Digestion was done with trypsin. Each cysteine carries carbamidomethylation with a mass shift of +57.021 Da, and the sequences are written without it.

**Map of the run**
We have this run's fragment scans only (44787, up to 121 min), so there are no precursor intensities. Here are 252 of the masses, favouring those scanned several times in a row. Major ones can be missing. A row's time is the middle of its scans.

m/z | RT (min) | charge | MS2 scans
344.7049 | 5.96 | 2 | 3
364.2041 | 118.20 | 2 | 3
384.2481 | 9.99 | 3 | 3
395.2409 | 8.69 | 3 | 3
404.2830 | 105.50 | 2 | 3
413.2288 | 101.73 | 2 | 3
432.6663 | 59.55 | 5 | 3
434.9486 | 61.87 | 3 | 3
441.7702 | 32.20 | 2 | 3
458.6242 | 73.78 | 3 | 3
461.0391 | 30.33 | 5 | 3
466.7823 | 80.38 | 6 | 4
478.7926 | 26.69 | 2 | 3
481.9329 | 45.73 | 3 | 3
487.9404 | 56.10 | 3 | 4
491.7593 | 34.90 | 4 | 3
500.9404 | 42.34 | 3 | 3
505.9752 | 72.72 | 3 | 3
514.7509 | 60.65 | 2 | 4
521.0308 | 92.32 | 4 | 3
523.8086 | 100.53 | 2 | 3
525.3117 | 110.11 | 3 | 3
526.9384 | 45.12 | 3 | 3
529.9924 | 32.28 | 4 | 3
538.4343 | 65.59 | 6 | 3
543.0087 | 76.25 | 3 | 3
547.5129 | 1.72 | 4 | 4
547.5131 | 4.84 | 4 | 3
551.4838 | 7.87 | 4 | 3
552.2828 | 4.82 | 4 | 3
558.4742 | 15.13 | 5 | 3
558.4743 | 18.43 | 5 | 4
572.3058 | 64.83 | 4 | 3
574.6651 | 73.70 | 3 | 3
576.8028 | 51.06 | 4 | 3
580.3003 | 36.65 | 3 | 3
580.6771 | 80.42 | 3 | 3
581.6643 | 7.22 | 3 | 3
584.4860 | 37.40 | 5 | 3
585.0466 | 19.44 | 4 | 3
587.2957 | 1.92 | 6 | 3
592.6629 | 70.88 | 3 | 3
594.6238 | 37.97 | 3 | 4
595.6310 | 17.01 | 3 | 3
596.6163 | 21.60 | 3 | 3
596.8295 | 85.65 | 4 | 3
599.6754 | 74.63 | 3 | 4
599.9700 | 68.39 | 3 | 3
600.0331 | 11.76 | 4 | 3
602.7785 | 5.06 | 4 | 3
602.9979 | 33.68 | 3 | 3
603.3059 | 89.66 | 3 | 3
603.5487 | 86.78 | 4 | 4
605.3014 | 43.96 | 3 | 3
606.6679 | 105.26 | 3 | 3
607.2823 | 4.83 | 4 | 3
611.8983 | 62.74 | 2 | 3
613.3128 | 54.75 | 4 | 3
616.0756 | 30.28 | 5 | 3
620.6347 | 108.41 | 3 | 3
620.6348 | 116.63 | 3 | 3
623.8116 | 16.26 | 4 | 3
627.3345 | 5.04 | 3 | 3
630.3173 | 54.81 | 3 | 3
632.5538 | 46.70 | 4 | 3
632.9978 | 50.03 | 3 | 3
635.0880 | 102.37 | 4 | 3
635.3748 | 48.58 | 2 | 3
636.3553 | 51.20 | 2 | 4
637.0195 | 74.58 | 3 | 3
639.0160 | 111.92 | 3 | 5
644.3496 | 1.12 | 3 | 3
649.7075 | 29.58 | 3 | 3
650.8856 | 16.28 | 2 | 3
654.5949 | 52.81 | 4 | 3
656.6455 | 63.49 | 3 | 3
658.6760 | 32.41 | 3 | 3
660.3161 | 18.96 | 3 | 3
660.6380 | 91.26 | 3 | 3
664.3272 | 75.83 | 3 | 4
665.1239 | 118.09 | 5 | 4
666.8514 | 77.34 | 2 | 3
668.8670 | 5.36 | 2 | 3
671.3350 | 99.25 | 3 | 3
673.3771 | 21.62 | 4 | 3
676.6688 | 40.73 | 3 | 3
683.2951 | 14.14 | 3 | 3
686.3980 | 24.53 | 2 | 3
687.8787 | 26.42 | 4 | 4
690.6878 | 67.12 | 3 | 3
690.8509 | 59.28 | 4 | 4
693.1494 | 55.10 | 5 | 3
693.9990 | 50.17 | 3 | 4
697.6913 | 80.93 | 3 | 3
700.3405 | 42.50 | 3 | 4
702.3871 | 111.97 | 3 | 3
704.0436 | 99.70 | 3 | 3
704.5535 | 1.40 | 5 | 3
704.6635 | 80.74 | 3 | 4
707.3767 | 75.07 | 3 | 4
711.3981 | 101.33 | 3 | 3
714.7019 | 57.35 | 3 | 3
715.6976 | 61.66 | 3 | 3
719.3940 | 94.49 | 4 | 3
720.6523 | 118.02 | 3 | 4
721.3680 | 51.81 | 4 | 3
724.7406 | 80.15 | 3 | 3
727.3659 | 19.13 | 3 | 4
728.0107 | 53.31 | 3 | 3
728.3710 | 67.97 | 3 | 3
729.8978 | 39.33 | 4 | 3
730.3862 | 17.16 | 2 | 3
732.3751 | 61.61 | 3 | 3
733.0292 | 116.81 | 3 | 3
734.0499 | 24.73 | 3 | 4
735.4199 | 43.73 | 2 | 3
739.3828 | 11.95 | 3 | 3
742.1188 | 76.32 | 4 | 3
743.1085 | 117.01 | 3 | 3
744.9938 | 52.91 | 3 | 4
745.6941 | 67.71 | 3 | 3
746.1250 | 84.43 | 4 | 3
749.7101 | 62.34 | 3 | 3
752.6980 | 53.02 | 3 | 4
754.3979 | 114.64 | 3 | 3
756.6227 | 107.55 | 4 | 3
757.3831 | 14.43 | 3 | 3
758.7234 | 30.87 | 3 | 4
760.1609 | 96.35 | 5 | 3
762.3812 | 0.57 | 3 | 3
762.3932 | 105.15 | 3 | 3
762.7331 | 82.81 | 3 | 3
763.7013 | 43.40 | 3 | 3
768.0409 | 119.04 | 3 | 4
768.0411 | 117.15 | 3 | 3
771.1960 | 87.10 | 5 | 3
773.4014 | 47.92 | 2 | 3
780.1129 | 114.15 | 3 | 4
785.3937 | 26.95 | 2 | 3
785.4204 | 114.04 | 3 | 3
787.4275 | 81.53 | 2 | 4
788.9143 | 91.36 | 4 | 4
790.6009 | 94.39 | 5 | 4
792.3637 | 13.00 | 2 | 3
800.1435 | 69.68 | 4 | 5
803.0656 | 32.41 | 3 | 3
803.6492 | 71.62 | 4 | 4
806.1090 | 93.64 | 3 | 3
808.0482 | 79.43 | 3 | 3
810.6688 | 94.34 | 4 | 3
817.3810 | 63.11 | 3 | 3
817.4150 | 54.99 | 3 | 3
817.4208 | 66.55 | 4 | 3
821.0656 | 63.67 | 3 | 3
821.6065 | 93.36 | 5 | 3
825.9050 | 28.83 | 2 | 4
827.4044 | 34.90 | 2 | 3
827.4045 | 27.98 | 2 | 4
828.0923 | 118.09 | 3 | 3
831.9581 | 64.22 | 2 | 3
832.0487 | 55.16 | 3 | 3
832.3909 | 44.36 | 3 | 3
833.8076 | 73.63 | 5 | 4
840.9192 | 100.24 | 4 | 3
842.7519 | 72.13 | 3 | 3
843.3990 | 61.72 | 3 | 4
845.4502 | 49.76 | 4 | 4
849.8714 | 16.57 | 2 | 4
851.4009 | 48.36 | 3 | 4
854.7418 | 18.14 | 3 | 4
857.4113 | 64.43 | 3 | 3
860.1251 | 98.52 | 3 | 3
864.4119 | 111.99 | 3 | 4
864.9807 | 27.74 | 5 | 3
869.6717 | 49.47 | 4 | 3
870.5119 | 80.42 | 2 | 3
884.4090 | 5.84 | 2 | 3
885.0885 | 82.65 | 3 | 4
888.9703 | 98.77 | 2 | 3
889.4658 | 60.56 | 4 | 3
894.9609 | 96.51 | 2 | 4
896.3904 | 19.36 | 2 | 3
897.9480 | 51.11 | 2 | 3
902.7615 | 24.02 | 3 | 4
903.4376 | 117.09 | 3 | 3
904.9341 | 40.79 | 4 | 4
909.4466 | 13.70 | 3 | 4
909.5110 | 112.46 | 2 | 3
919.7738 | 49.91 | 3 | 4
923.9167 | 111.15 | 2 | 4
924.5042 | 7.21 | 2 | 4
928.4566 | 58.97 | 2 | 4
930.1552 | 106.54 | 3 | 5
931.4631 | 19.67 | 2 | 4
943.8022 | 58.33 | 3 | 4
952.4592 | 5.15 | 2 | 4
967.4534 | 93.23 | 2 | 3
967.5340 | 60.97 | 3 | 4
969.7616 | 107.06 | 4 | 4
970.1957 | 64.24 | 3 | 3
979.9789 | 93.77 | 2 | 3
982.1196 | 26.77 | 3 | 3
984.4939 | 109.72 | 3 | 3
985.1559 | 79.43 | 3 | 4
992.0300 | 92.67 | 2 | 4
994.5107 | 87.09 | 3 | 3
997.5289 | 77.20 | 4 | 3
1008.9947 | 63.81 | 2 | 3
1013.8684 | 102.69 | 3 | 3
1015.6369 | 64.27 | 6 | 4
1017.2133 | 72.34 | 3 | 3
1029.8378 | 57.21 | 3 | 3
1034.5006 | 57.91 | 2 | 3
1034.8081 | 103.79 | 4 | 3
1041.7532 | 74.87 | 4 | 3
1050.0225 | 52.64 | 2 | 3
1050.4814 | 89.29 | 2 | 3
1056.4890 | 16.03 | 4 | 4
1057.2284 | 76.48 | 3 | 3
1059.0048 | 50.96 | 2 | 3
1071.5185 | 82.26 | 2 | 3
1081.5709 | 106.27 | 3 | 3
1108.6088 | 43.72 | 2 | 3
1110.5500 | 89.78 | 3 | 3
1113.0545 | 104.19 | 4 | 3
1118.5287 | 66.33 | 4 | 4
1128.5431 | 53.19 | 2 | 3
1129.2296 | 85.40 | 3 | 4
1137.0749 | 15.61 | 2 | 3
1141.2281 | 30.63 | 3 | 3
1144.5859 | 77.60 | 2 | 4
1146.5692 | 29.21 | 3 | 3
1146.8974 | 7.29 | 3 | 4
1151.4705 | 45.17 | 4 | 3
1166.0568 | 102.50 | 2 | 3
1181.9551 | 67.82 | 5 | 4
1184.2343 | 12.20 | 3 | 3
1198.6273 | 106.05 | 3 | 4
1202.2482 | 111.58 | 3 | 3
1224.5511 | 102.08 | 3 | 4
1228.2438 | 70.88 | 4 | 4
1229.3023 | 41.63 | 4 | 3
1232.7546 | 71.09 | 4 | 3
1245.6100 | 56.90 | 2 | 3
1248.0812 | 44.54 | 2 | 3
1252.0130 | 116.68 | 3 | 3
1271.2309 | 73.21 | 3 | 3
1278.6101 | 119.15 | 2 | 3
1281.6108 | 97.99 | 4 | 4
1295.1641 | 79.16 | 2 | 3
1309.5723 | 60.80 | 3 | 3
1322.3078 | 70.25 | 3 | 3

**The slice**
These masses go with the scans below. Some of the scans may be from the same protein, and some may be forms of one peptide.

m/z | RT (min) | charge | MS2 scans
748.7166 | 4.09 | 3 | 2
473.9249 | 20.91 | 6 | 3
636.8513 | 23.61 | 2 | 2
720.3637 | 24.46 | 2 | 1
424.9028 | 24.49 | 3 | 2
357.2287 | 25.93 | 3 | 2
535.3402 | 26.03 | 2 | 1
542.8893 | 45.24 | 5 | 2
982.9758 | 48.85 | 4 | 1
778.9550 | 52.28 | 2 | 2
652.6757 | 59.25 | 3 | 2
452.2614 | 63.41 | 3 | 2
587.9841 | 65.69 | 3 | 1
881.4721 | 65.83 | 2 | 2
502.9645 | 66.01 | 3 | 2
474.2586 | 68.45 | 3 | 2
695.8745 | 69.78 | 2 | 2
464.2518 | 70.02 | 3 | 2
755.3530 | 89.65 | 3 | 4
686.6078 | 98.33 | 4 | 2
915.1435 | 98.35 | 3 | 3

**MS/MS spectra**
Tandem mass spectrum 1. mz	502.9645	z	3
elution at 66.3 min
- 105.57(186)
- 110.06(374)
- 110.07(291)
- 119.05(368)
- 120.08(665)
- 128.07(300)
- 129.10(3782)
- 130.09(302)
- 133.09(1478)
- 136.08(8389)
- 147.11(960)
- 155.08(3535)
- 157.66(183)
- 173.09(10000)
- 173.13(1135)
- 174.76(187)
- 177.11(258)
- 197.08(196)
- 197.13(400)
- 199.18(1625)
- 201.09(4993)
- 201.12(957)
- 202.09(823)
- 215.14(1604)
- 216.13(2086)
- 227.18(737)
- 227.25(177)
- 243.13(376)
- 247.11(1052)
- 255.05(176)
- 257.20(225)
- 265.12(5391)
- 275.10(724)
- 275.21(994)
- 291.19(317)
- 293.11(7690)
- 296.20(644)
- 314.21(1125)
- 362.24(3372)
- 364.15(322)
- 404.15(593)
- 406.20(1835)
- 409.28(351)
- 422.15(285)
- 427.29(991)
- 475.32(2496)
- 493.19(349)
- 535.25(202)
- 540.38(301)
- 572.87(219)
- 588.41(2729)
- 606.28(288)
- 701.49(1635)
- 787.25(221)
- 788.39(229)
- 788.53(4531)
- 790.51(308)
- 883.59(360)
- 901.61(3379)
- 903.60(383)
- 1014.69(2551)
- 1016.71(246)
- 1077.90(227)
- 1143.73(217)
Sequence: AEYEILSLLISKK, probability 99%
Source protein: Transcriptional regulatory protein ArsR (arsR, O24973)
Ion assignments:
  173.09 a2
  136.08 Y immonium
  293.11 int. EY
  265.12 int. EY-CO
  201.09 b2
  788.53 y7
  129.10 y1-H2O
  901.61 y8
  362.24 y3
  588.41 y5
  1014.69 y9
  475.32 y4
  216.13 int. SK
  406.20 int. YEI
  701.49 y6
  199.18 int. IL-CO
  215.14 int. EI-CO
  173.13 int. LS-CO
  314.21 int. ILS
  275.21 y2
  427.29 int. ILSL
  147.11 y1
  201.12 int. LS
  202.09 b2 M+1
  227.18 int. IL
  275.10 int. EY-H2O
  296.20 int. ILS-H2O
  404.15 int. EYE-H2O
  243.13 int. EI
  883.59 y8-H2O
  493.19 b4
  364.15 b3
  130.09 y1-NH3
  422.15 int. EYE
  257.20 y2-H2O
  1143.73 y10

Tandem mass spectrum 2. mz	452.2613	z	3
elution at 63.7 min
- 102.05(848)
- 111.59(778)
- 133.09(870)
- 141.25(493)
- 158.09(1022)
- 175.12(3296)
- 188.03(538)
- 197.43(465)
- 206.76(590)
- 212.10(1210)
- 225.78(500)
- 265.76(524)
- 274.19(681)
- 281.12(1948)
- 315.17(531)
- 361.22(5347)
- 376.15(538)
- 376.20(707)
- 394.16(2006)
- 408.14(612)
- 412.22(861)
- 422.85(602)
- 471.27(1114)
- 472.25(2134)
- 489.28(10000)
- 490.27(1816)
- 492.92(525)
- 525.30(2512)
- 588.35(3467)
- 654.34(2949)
Sequence: NPSLLEIVQSVR, probability 99%
Source protein: Arginine decarboxylase (AM496_03255, A0ABD4B6K2)
Ion assignments:
  489.28 y4
  361.22 y3
  588.35 y5
  175.12 y1
  654.34 b6
  525.30 b5
  472.25 y4-NH3
  281.12 b3-H2O
  490.27 y4 M+1
  212.10 b2
  471.27 y4-H2O
  158.09 y1-NH3
  412.22 b4
  102.05 E immonium
  274.19 y2
  315.17 int. VQS

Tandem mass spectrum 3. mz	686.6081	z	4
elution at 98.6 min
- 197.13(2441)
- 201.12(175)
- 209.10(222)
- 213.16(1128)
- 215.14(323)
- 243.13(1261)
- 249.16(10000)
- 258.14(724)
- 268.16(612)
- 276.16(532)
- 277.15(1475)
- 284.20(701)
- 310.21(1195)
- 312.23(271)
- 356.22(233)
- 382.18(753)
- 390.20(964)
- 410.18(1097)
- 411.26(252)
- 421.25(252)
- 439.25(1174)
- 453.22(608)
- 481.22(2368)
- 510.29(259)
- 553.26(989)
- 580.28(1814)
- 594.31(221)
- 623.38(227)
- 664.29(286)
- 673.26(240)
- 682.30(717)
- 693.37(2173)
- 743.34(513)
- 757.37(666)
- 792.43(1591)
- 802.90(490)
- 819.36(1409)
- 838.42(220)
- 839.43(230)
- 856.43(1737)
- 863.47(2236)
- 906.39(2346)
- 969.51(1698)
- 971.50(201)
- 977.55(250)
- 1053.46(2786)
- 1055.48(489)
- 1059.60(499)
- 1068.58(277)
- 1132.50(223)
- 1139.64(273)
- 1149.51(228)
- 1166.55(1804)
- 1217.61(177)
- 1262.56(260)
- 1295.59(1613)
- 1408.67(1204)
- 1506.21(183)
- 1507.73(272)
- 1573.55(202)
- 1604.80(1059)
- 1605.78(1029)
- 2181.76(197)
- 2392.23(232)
Sequence: YISANHAVLVAPVLELFSHEYNEK, probability 99%
Source protein: Arginine decarboxylase (AM496_03255, A0ABD4B6K2)
Ion assignments:
  249.16 a2
  1053.46 y8
  197.13 int. PV
  906.39 y7
  1166.55 y9
  856.43 b8
  969.51 b9
  1295.59 y10
  277.15 b2
  819.36 y6
  243.13 int. LE
  1408.67 y11
  310.21 int. PVL
  439.25 int. PVLE
  213.16 int. VL
  410.18 int. SANH
  1604.80 y13
  553.26 y4
  390.20 y3
  258.14 y2-H2O
  682.30 y5
  284.20 int. AVL
  757.37 b7
  268.16 int. VAP
  276.16 y2
  802.90 y13++
  215.14 int. LE-CO
  664.29 y5-H2O
  1068.58 b10
  1507.73 y12
  312.23 int. VLV
  421.25 int. HAVL
  356.22 int. LEL
  1149.51 y9-NH3
  209.10 int. HA
  838.42 y14++
  201.12 int. IS

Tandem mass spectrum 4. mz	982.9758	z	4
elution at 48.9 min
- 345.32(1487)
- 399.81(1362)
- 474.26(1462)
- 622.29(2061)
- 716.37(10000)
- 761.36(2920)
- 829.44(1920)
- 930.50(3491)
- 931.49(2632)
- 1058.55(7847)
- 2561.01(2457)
Sequence: KNNPYSPQGIETNYYLNQNNYNQIQTINQELGR, probability 60%
Source protein: Adhesin-binding fucosylated histo-blood group antigen (babB, Q7WV96), if the peptide is right
Ion assignments:
  716.37 y6
  1058.55 y9
  930.50 y8
  931.49 y8 M+1
  829.44 y7
  474.26 y4

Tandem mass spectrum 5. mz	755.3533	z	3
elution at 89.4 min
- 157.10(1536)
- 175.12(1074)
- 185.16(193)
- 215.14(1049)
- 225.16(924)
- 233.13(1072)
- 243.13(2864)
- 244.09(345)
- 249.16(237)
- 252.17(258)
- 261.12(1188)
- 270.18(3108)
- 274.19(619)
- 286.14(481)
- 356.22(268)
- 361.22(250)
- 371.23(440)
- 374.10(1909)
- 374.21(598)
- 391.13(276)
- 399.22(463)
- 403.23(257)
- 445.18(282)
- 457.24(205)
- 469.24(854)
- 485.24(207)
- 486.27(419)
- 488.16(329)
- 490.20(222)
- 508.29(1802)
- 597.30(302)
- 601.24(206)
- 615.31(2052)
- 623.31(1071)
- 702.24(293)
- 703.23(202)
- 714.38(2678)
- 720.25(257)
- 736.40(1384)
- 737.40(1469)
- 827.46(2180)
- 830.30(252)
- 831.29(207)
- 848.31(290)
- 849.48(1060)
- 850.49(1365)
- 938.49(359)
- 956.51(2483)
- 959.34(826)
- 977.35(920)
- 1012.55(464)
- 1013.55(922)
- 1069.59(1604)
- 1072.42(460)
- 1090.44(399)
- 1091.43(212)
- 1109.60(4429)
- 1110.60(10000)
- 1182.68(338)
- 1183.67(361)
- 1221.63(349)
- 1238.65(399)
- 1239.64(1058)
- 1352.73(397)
Sequence: QDIKNHYKQQCCAVCGVR, probability 80%
Source protein: IceA1-like protein (iceA1, Q8VTH4), if the peptide is right
Ion assignments:
  175.12 y1
  274.19 y2
  244.09 b2
Another precursor seems to contribute: GVLEPYLLDFSVR, charge 2, m/z 754.41; its peaks: b2 157.10, b3 270.18, y3 361.22, b4 399.22, y4 508.29, y5 623.31, y6 736.40, y7 849.48, y8 1012.55, y9 1109.60, y10 1238.65

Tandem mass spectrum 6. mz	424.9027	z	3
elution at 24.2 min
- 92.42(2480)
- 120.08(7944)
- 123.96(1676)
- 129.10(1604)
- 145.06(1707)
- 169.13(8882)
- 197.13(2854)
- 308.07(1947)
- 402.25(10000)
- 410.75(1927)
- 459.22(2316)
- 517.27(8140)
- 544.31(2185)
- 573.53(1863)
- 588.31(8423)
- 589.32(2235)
Sequence: FDIPVIADGGIR, probability 90%
Source protein: Inosine-5'-monophosphate dehydrogenase (guaB, P56088)
Ion assignments:
  402.25 y4
  169.13 int. PV-CO
  588.31 y6
  517.27 y5
  120.08 F immonium
  197.13 int. PV
  589.32 y6 M+1

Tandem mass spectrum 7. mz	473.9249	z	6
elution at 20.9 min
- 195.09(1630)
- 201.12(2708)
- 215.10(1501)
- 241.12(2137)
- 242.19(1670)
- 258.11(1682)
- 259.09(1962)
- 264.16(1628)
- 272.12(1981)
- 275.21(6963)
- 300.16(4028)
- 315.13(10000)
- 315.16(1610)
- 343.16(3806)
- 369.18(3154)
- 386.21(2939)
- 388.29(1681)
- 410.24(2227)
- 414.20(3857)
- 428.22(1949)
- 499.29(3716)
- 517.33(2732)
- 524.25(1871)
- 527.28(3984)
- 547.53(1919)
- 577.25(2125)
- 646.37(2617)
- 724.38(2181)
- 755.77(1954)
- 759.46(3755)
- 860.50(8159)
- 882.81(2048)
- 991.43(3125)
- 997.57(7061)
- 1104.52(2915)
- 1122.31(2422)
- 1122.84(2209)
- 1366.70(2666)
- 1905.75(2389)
Sequence: AGVDALVLDSAHGHSANILHTLEEIKK, probability 90%
Source protein: Inosine-5'-monophosphate dehydrogenase (guaB, P56088)
Ion assignments:
  860.50 y7
  997.57 y8
  275.21 y2
  300.16 int. DAL
  527.28 b6
  414.20 b5
  343.16 b4
  759.46 y6
  499.29 y8++
  386.21 a5
  517.33 y4
  646.37 y5
  272.12 int. GVD
  259.09 int. EE
  388.29 y3
  242.19 int. IK
  195.09 int. HG
  315.16 a4
  215.10 int. VD

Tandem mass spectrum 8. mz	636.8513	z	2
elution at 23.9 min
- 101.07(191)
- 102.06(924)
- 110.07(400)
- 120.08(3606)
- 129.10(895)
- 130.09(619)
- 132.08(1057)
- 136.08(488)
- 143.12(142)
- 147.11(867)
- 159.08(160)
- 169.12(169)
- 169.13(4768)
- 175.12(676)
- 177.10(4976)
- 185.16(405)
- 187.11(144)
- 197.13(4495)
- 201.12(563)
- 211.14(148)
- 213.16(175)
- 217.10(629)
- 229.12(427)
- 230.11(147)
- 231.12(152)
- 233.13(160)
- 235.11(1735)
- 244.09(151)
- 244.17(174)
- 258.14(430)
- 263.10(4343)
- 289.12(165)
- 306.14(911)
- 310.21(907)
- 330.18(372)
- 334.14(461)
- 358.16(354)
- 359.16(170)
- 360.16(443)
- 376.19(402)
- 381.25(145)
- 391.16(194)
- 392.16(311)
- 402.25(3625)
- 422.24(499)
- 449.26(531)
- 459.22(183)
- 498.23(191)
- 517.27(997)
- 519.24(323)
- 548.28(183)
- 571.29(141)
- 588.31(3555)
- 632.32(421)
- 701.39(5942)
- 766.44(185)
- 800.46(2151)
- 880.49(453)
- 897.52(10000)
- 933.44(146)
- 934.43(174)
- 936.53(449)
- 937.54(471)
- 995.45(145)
Same neutral mass as scan 6, in a different charge state and at about the same time. The peaks in common include scan 6's y4, y5 and y6.
Sequence: FDIPVIADGGIR, probability 99%
Source protein: Inosine-5'-monophosphate dehydrogenase (guaB, P56088)
Ion assignments:
  897.52 y9
  701.39 y7
  169.13 int. PV-CO
  197.13 int. PV
  263.10 b2
  402.25 y4
  120.08 F immonium
  588.31 y6
  800.46 y8
  235.11 a2
  517.27 y5
  310.21 int. IPV
  175.12 y1
  201.12 int. DI-CO
  449.26 y9++
  880.49 y9-NH3
  229.12 int. DI
  185.16 int. VI-CO
  376.19 b3
  213.16 int. VI
  244.09 int. ADG
  211.14 int. IP
  381.25 int. PVIA
  571.29 y6-NH3

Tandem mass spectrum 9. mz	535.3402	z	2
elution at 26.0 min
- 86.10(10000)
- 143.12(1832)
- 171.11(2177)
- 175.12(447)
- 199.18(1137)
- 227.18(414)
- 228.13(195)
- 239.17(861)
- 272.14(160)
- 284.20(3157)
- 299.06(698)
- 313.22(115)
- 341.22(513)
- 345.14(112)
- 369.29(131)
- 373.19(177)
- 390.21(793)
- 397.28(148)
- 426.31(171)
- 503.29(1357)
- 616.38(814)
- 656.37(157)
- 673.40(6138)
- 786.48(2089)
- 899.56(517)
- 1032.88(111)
Sequence: GLLIGILTNR, probability 99%
Source protein: Inosine-5'-monophosphate dehydrogenase (guaB, P56088)
Ion assignments:
  86.10 L/I immonium
  673.40 y6
  284.20 b3
  171.11 b2
  786.48 y7
  143.12 a2
  503.29 y4
  199.18 int. LL-CO
  616.38 y5
  390.21 y3
  899.56 y8
  175.12 y1
  227.18 int. LL
  373.19 y3-NH3
  272.14 y2-NH3
  656.37 y6-NH3
  397.28 b4
  369.29 a4

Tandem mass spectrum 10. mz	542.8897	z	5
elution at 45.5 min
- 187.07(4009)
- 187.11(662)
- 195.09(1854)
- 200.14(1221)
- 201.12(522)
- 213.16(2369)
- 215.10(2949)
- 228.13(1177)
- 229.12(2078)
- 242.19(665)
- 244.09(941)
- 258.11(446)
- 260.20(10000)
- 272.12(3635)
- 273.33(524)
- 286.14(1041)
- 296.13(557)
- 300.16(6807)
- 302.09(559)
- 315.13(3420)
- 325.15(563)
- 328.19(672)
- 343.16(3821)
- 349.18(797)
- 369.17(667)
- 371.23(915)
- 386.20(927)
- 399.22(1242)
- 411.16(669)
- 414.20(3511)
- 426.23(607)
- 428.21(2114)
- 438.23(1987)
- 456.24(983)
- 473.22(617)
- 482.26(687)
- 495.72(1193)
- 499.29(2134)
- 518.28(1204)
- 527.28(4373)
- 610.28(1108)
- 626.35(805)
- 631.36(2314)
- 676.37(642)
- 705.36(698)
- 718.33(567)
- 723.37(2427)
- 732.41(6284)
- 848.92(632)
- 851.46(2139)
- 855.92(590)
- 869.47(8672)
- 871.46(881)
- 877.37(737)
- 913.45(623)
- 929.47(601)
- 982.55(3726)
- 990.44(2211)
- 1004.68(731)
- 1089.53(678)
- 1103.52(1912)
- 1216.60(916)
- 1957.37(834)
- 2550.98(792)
Against scan 7, the neutral mass is about 128.09 Da lighter. The peaks in common include scan 7's b4, b5 and b6. Moved by the same mass: that scan's y3 to 260.20 (y2 here), y5 to 518.28 (y4 here), y6 to 631.36 (y5 here), y7 to 732.41 (y6 here), y8 to 869.47 (y7 here).
Sequence: AGVDALVLDSAHGHSANILHTLEEIK, probability 90%
Source protein: Inosine-5'-monophosphate dehydrogenase (guaB, P56088)
Ion assignments:
  260.20 y2
  869.47 y7
  300.16 int. DAL
  732.41 y6
  527.28 b6
  187.07 int. DA
  343.16 b4
  982.55 y8
  272.12 int. GVD
  414.20 b5
  215.10 int. VD
  213.16 int. LV
  631.36 y5
  851.46 y7-H2O
  499.29 a6
  229.12 int. LD
  195.09 int. HG
  399.22 int. VDAL
  200.14 a3
  518.28 y4
  228.13 b3
  286.14 int. VDA
  386.20 a5
  371.23 y3-H2O
  626.35 b7
  328.19 y8+++
  411.16 int. DSAH
  242.19 y2-H2O
  187.11 int. VD-CO
  473.22 int. TLEE
  426.23 y7-H2O++
  855.92 b18-H2O++
  325.15 b4-H2O
  296.13 int. SAH
  201.12 int. LD-CO

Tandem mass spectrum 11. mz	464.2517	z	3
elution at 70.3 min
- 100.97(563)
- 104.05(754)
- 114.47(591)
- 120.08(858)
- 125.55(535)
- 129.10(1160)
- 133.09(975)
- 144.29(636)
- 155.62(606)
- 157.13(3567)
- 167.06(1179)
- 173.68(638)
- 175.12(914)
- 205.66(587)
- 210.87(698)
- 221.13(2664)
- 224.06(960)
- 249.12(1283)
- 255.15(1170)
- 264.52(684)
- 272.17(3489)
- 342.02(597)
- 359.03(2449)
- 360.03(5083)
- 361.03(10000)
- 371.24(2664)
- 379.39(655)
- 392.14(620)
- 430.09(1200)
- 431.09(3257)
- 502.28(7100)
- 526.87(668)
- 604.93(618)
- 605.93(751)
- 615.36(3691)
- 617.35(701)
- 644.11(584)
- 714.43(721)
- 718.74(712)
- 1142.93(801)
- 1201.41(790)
Sequence: ALTFEDVLMVPR, probability 99%
Source protein: Inosine-5'-monophosphate dehydrogenase (guaB, P56088)
Ion assignments:
  502.28 y4
  615.36 y5
  157.13 a2
  272.17 y2
  371.24 y3
  255.15 y2-NH3
  175.12 y1
  120.08 F immonium
  104.05 M immonium
  714.43 y6
  392.14 int. FED

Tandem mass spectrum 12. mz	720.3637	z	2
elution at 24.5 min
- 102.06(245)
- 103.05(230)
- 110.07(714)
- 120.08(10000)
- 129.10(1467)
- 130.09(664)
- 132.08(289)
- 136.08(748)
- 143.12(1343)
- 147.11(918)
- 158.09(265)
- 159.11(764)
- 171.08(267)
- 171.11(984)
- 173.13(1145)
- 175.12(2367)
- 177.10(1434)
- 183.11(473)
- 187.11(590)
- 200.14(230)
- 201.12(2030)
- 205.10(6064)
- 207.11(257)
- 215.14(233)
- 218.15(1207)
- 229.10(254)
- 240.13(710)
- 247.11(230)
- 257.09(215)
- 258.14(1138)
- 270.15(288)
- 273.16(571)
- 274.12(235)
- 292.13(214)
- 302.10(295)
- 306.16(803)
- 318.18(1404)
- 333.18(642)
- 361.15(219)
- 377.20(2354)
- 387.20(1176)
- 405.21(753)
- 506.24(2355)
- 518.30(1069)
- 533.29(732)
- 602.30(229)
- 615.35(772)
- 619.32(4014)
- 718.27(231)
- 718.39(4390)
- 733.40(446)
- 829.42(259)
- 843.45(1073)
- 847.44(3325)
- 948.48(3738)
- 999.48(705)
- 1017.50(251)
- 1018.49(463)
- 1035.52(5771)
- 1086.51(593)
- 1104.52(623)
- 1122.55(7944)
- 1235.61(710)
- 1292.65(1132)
Sequence: FGLSSTEVLEAMR, probability 99%
Source protein: Arginine decarboxylase (AM496_03255, A0ABD4B6K2)
Ion assignments:
  120.08 F immonium
  1122.55 y10
  205.10 b2
  1035.52 y9
  718.39 y6
  619.32 y5
  948.48 y8
  847.44 y7
  175.12 y1
  506.24 y4
  377.20 y3
  201.12 int. LS
  177.10 a2
  318.18 b3
  143.12 int. GL-CO
  387.20 b4-H2O
  173.13 int. LS-CO
  258.14 int. GLS
  1292.65 y12
  171.11 int. GL
  306.16 y2
  405.21 b4
  240.13 int. GLS-H2O
  183.11 int. LS-H2O
  1018.49 y9-NH3
  158.09 y1-NH3
  829.42 y7-H2O
  1017.50 y9-H2O
  102.06 E immonium
  602.30 y5-NH3

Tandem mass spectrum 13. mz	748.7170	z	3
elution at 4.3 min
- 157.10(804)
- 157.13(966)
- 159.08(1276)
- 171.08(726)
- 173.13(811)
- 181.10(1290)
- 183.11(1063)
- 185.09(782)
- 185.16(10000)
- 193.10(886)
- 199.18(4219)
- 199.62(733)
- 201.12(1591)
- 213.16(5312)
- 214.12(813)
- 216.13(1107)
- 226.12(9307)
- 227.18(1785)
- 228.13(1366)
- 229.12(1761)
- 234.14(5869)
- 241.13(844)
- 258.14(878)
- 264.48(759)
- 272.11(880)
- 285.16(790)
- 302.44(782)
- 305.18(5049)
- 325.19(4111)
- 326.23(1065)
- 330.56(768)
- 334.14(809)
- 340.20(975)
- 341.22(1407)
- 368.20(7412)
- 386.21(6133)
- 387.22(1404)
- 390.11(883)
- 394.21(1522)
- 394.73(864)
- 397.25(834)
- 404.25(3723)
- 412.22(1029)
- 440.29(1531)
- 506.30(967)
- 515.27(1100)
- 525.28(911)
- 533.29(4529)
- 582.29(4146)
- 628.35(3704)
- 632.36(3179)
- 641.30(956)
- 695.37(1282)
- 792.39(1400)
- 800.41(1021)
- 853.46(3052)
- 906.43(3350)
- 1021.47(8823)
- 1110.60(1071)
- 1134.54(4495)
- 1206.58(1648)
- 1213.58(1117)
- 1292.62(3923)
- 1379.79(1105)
Sequence: IVAGVGMPQVSAIDNCVEVASK, probability 99%
Source protein: Inosine-5'-monophosphate dehydrogenase (guaB, P56088)
Ion assignments:
  185.16 a2
  226.12 int. PQ
  1021.47 y9
  386.21 int. QVSA
  234.14 y2
  213.16 b2
  305.18 y3
  533.29 y5
  1134.54 y10
  325.19 int. PQV
  1292.62 y12
  404.25 y4
  628.35 b7
  906.43 y8
  632.36 y6
  853.46 b9
  229.12 int. ID
  201.12 int. ID-CO
  440.29 b5
  341.22 b4
  387.22 y4-NH3
  792.39 y7
  228.13 int. QV
  159.08 int. SA
  216.13 y2-H2O
  1110.60 b12
  412.22 int. PQVS
  390.11 int. DNC
  258.14 y5-H2O++
  214.12 int. GVG
  157.10 int. GV
  285.16 int. AGVG

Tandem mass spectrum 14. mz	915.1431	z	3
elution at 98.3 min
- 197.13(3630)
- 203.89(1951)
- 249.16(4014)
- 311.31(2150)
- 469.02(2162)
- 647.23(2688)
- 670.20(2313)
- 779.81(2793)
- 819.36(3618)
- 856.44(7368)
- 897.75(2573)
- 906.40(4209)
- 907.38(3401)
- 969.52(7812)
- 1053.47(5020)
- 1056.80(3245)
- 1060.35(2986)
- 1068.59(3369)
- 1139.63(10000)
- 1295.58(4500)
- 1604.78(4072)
Same neutral mass as scan 3, at another charge and at about the same time. The peaks in common include scan 3's b8, b9, b10, y6, y7, y8, y10 and y13.
Sequence: YISANHAVLVAPVLELFSHEYNEK, probability 90%
Source protein: Arginine decarboxylase (AM496_03255, A0ABD4B6K2)
Ion assignments:
  1139.63 b11
  969.52 b9
  856.44 b8
  1053.47 y8
  1295.58 y10
  906.40 y7
  1604.78 y13
  249.16 a2
  197.13 int. PV
  819.36 y6
  1068.59 b10

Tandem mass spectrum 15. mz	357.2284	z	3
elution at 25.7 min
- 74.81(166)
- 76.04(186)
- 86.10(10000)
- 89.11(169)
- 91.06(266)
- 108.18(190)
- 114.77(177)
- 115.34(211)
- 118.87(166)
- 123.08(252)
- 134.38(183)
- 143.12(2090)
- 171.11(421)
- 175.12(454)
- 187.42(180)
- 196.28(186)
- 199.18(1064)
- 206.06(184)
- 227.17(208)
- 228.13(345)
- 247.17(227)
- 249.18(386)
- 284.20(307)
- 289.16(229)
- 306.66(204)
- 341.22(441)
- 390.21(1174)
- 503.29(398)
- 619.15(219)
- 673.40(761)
Same neutral mass as scan 9, at another charge and at about the same time. Recurring here: that scan's b2, b3, y1, y3, y4 and y6.
Sequence: GLLIGILTNR, probability 99%
Source protein: Inosine-5'-monophosphate dehydrogenase (guaB, P56088)
Ion assignments:
  86.10 L/I immonium
  143.12 a2
  390.21 y3
  199.18 int. LL-CO
  673.40 y6
  175.12 y1
  171.11 b2
  503.29 y4
  284.20 b3
  289.16 y2
  227.17 int. LL

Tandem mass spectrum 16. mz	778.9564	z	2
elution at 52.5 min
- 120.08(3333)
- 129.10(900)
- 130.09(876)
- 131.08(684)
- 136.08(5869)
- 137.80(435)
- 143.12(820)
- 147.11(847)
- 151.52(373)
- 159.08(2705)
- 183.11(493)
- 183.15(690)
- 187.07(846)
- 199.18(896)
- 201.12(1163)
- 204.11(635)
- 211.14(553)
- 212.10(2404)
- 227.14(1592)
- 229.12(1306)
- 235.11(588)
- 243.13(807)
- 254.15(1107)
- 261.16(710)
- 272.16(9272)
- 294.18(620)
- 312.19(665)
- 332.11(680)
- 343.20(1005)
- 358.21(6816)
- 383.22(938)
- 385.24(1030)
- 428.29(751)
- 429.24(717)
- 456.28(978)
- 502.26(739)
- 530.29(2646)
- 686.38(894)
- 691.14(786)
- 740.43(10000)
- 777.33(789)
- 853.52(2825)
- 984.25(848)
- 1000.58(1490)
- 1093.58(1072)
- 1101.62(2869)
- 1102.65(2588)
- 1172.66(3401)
Sequence: SALLATFIPITAPNK, probability 99%
Source protein: Glycosyltransferase family 9 protein (F7218_07760, A0A7K1P1Z3)
Ion assignments:
  740.43 y7
  272.16 b3
  358.21 y3
  1172.66 y11
  120.08 F immonium
  1101.62 y10
  853.52 y8
  159.08 b2
  530.29 y5
  1102.65 y10 M+1
  212.10 int. PN
  1000.58 y9
  254.15 b3-H2O
  385.24 b4
  456.28 b5
  383.22 int. PITA
  129.10 y1-H2O
  686.38 b7-H2O
  130.09 y1-NH3
  147.11 y1
  428.29 a5
  429.24 y4
  261.16 y2
  183.15 int. IP-CO
  131.08 a2
  312.19 int. PIT
  294.18 int. PIT-H2O
  211.14 int. IP

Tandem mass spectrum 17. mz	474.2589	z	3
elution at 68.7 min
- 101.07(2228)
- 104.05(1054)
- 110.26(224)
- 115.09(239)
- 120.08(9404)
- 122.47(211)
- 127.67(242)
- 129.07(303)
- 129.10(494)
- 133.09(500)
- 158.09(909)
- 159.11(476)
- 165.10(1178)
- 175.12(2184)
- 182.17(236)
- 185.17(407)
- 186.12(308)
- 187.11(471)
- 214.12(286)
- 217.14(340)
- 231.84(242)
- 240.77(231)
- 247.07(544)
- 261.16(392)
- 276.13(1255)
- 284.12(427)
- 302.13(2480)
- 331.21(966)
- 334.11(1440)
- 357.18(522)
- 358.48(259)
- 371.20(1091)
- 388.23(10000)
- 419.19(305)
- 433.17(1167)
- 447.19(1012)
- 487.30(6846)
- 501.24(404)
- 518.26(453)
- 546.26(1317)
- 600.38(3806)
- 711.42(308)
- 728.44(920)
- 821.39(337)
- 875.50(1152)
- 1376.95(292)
Sequence: VSDMIFQLVGGVR, probability 99%
Source protein: Inosine-5'-monophosphate dehydrogenase (guaB, P56088)
Ion assignments:
  388.23 y4
  120.08 F immonium
  487.30 y5
  600.38 y6
  302.13 b3
  101.07 Q immonium
  175.12 y1
  334.11 int. SDM
  546.26 b5
  276.13 int. FQ
  433.17 b4
  875.50 y8
  371.20 y4-NH3
  104.05 M immonium
  447.19 int. SDMI
  331.21 y3
  728.44 y7
  158.09 y1-NH3
  247.07 int. DM
  159.11 a2
  187.11 b2
  518.26 a5
  284.12 b3-H2O
  261.16 int. IF
  821.39 b7
  711.42 y7-NH3
  214.12 int. VGG

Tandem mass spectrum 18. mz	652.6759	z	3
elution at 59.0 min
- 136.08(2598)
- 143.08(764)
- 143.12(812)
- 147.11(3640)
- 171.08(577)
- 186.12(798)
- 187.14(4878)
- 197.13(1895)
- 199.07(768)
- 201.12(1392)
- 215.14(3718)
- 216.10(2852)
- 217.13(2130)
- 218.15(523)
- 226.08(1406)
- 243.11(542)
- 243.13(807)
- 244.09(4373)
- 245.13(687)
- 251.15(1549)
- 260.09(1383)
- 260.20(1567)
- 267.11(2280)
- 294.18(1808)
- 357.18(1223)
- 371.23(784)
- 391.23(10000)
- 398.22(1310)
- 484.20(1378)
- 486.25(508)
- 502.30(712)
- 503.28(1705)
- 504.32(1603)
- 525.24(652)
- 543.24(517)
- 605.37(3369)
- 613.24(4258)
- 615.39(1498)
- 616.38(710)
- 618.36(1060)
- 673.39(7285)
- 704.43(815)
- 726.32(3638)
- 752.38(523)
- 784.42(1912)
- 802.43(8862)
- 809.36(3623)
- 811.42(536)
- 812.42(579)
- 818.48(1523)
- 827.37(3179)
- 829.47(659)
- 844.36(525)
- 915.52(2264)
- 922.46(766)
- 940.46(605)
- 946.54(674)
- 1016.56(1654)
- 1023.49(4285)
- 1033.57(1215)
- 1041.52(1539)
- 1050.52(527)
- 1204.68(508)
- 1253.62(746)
Sequence: SMQHEITLTIEGLNELK, probability 99%
Source protein: Arginine decarboxylase (AM496_03255, A0ABD4B6K2)
Ion assignments:
  802.43 y7
  673.39 y6
  187.14 int. IT-CO
  1023.49 b9-H2O
  613.24 b5
  215.14 int. IT
  147.11 y1
  726.32 b6
  809.36 b7-H2O
  827.37 b7
  915.52 y8
  197.13 int. IT-H2O
  503.28 y4
  1016.56 y9
  260.20 y2
  1041.52 b9
  484.20 b4
  357.18 int. LNE
  243.13 int. EI
  371.23 y3-H2O
  922.46 b8-H2O
  616.38 y5
  940.46 b8
  486.25 y4-NH3
Another precursor seems to contribute: NEFLHLGLSGANVTLPFK, charge 3, m/z 653.02; its peaks: b2 244.09, y2 294.18, y3 391.23, y4 504.32, y5 605.37, y6 704.43, b7 811.42, y7 818.48, y9 946.54, y10 1033.57, b12 1253.62

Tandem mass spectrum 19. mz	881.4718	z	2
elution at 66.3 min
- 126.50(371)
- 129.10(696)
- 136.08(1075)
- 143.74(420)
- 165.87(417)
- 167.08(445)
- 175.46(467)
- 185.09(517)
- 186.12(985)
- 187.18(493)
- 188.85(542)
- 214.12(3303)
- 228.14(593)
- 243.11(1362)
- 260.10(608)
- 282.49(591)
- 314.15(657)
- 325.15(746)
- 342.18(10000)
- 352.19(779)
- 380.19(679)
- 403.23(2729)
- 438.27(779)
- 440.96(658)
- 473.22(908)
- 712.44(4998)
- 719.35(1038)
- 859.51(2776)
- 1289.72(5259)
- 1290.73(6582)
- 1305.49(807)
Sequence: VNQMPSFVFPLVQGAK, probability 90%
Source protein: Arginine decarboxylase (AM496_03255, A0ABD4B6K2)
Ion assignments:
  342.18 b3
  1290.73 y12 M+1
  1289.72 y12
  712.44 y7
  214.12 b2
  859.51 y8
  403.23 y4
  243.11 int. NQ
  186.12 a2
  473.22 b4
  438.27 int. PLVQ
  325.15 b3-NH3
  129.10 y1-H2O
  260.10 int. QM
  228.14 int. VQ
  185.09 int. PS
  167.08 int. PS-H2O

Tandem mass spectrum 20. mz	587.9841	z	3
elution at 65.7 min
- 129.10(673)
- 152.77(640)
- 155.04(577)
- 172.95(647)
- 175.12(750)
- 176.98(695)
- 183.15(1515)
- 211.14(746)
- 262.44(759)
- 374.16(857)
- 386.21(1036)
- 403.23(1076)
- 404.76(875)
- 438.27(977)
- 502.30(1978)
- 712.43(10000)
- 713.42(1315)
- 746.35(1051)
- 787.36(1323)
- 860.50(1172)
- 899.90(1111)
Sequence: VNQMPSFVFPLVQGAK, probability 60%
Source protein: Arginine decarboxylase (AM496_03255, A0ABD4B6K2), if the peptide is right
Ion assignments:
  712.43 y7
  502.30 y5
  183.15 int. PL-CO
  787.36 b7-NH3
  403.23 y4
  386.21 y4-NH3
  438.27 int. PLVQ
  374.16 int. NQM
  211.14 int. PL
  129.10 y1-H2O

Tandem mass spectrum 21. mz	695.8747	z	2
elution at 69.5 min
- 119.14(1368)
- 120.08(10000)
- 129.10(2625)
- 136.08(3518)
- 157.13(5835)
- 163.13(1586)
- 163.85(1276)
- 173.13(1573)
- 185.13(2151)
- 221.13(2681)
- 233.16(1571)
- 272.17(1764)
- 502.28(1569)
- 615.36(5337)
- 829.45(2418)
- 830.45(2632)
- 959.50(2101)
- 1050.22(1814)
The same neutral mass as scan 11, at another charge. Shared peaks include that scan's y2, y4 and y5.
Sequence: ALTFEDVLMVPR, probability 90%
Source protein: Inosine-5'-monophosphate dehydrogenase (guaB, P56088)
Ion assignments:
  120.08 F immonium
  157.13 a2
  615.36 y5
  829.45 y7
  185.13 b2
  272.17 y2
  502.28 y4

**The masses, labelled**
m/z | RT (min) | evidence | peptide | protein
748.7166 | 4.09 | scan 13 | IVAGVGMPQVSAIDNCVEVASK | guaB
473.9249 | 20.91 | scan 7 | AGVDALVLDSAHGHSANILHTLEEIKK | guaB
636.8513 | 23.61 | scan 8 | FDIPVIADGGIR | guaB
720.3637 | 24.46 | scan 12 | FGLSSTEVLEAMR | Arginine decarboxylase (A0ABD4B6K2)
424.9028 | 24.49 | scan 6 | FDIPVIADGGIR | guaB
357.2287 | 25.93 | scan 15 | GLLIGILTNR | guaB
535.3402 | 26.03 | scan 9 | GLLIGILTNR | guaB
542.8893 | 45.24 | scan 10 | AGVDALVLDSAHGHSANILHTLEEIK | guaB
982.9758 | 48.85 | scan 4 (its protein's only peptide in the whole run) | KNNPYSPQGIETNYYLNQNNYNQIQTINQELGR (uncertain) | babB, if the peptide is right (rests on one peptide)
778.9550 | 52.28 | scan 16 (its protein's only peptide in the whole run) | SALLATFIPITAPNK | Glycosyltransferase family 9 protein (A0A7K1P1Z3) (rests on one peptide)
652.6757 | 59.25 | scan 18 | SMQHEITLTIEGLNELK | Arginine decarboxylase (A0ABD4B6K2)
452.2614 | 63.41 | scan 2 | NPSLLEIVQSVR | Arginine decarboxylase (A0ABD4B6K2)
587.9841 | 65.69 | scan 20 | VNQMPSFVFPLVQGAK (uncertain) | Arginine decarboxylase (A0ABD4B6K2), if the peptide is right
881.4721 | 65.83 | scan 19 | VNQMPSFVFPLVQGAK | Arginine decarboxylase (A0ABD4B6K2)
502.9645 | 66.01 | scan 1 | AEYEILSLLISKK | arsR
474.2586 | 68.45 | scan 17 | VSDMIFQLVGGVR | guaB
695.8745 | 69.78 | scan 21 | ALTFEDVLMVPR | guaB
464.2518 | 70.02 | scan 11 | ALTFEDVLMVPR | guaB
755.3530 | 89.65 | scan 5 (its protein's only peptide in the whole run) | QDIKNHYKQQCCAVCGVR (uncertain) | iceA1, if the peptide is right (rests on one peptide)
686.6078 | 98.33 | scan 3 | YISANHAVLVAPVLELFSHEYNEK | Arginine decarboxylase (A0ABD4B6K2)
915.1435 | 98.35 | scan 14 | YISANHAVLVAPVLELFSHEYNEK | Arginine decarboxylase (A0ABD4B6K2)

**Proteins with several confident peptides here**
- Scans 2, 3, 12, 14, 18 and 19: 5 peptides of Arginine decarboxylase (AM496_03255, A0ABD4B6K2). These scans cover residues 31-42, 90-105, 151-167, 208-220 and 328-351 of its 615 residues. Scan 20 may belong here too.
- Scans 6, 7, 8, 9, 10, 11, 13, 15, 17 and 21: 7 peptides of Inosine-5'-monophosphate dehydrogenase (guaB, P56088). These scans cover residues 7-18, 127-136, 236-262, 304-337 and 422-434 of its 481 residues.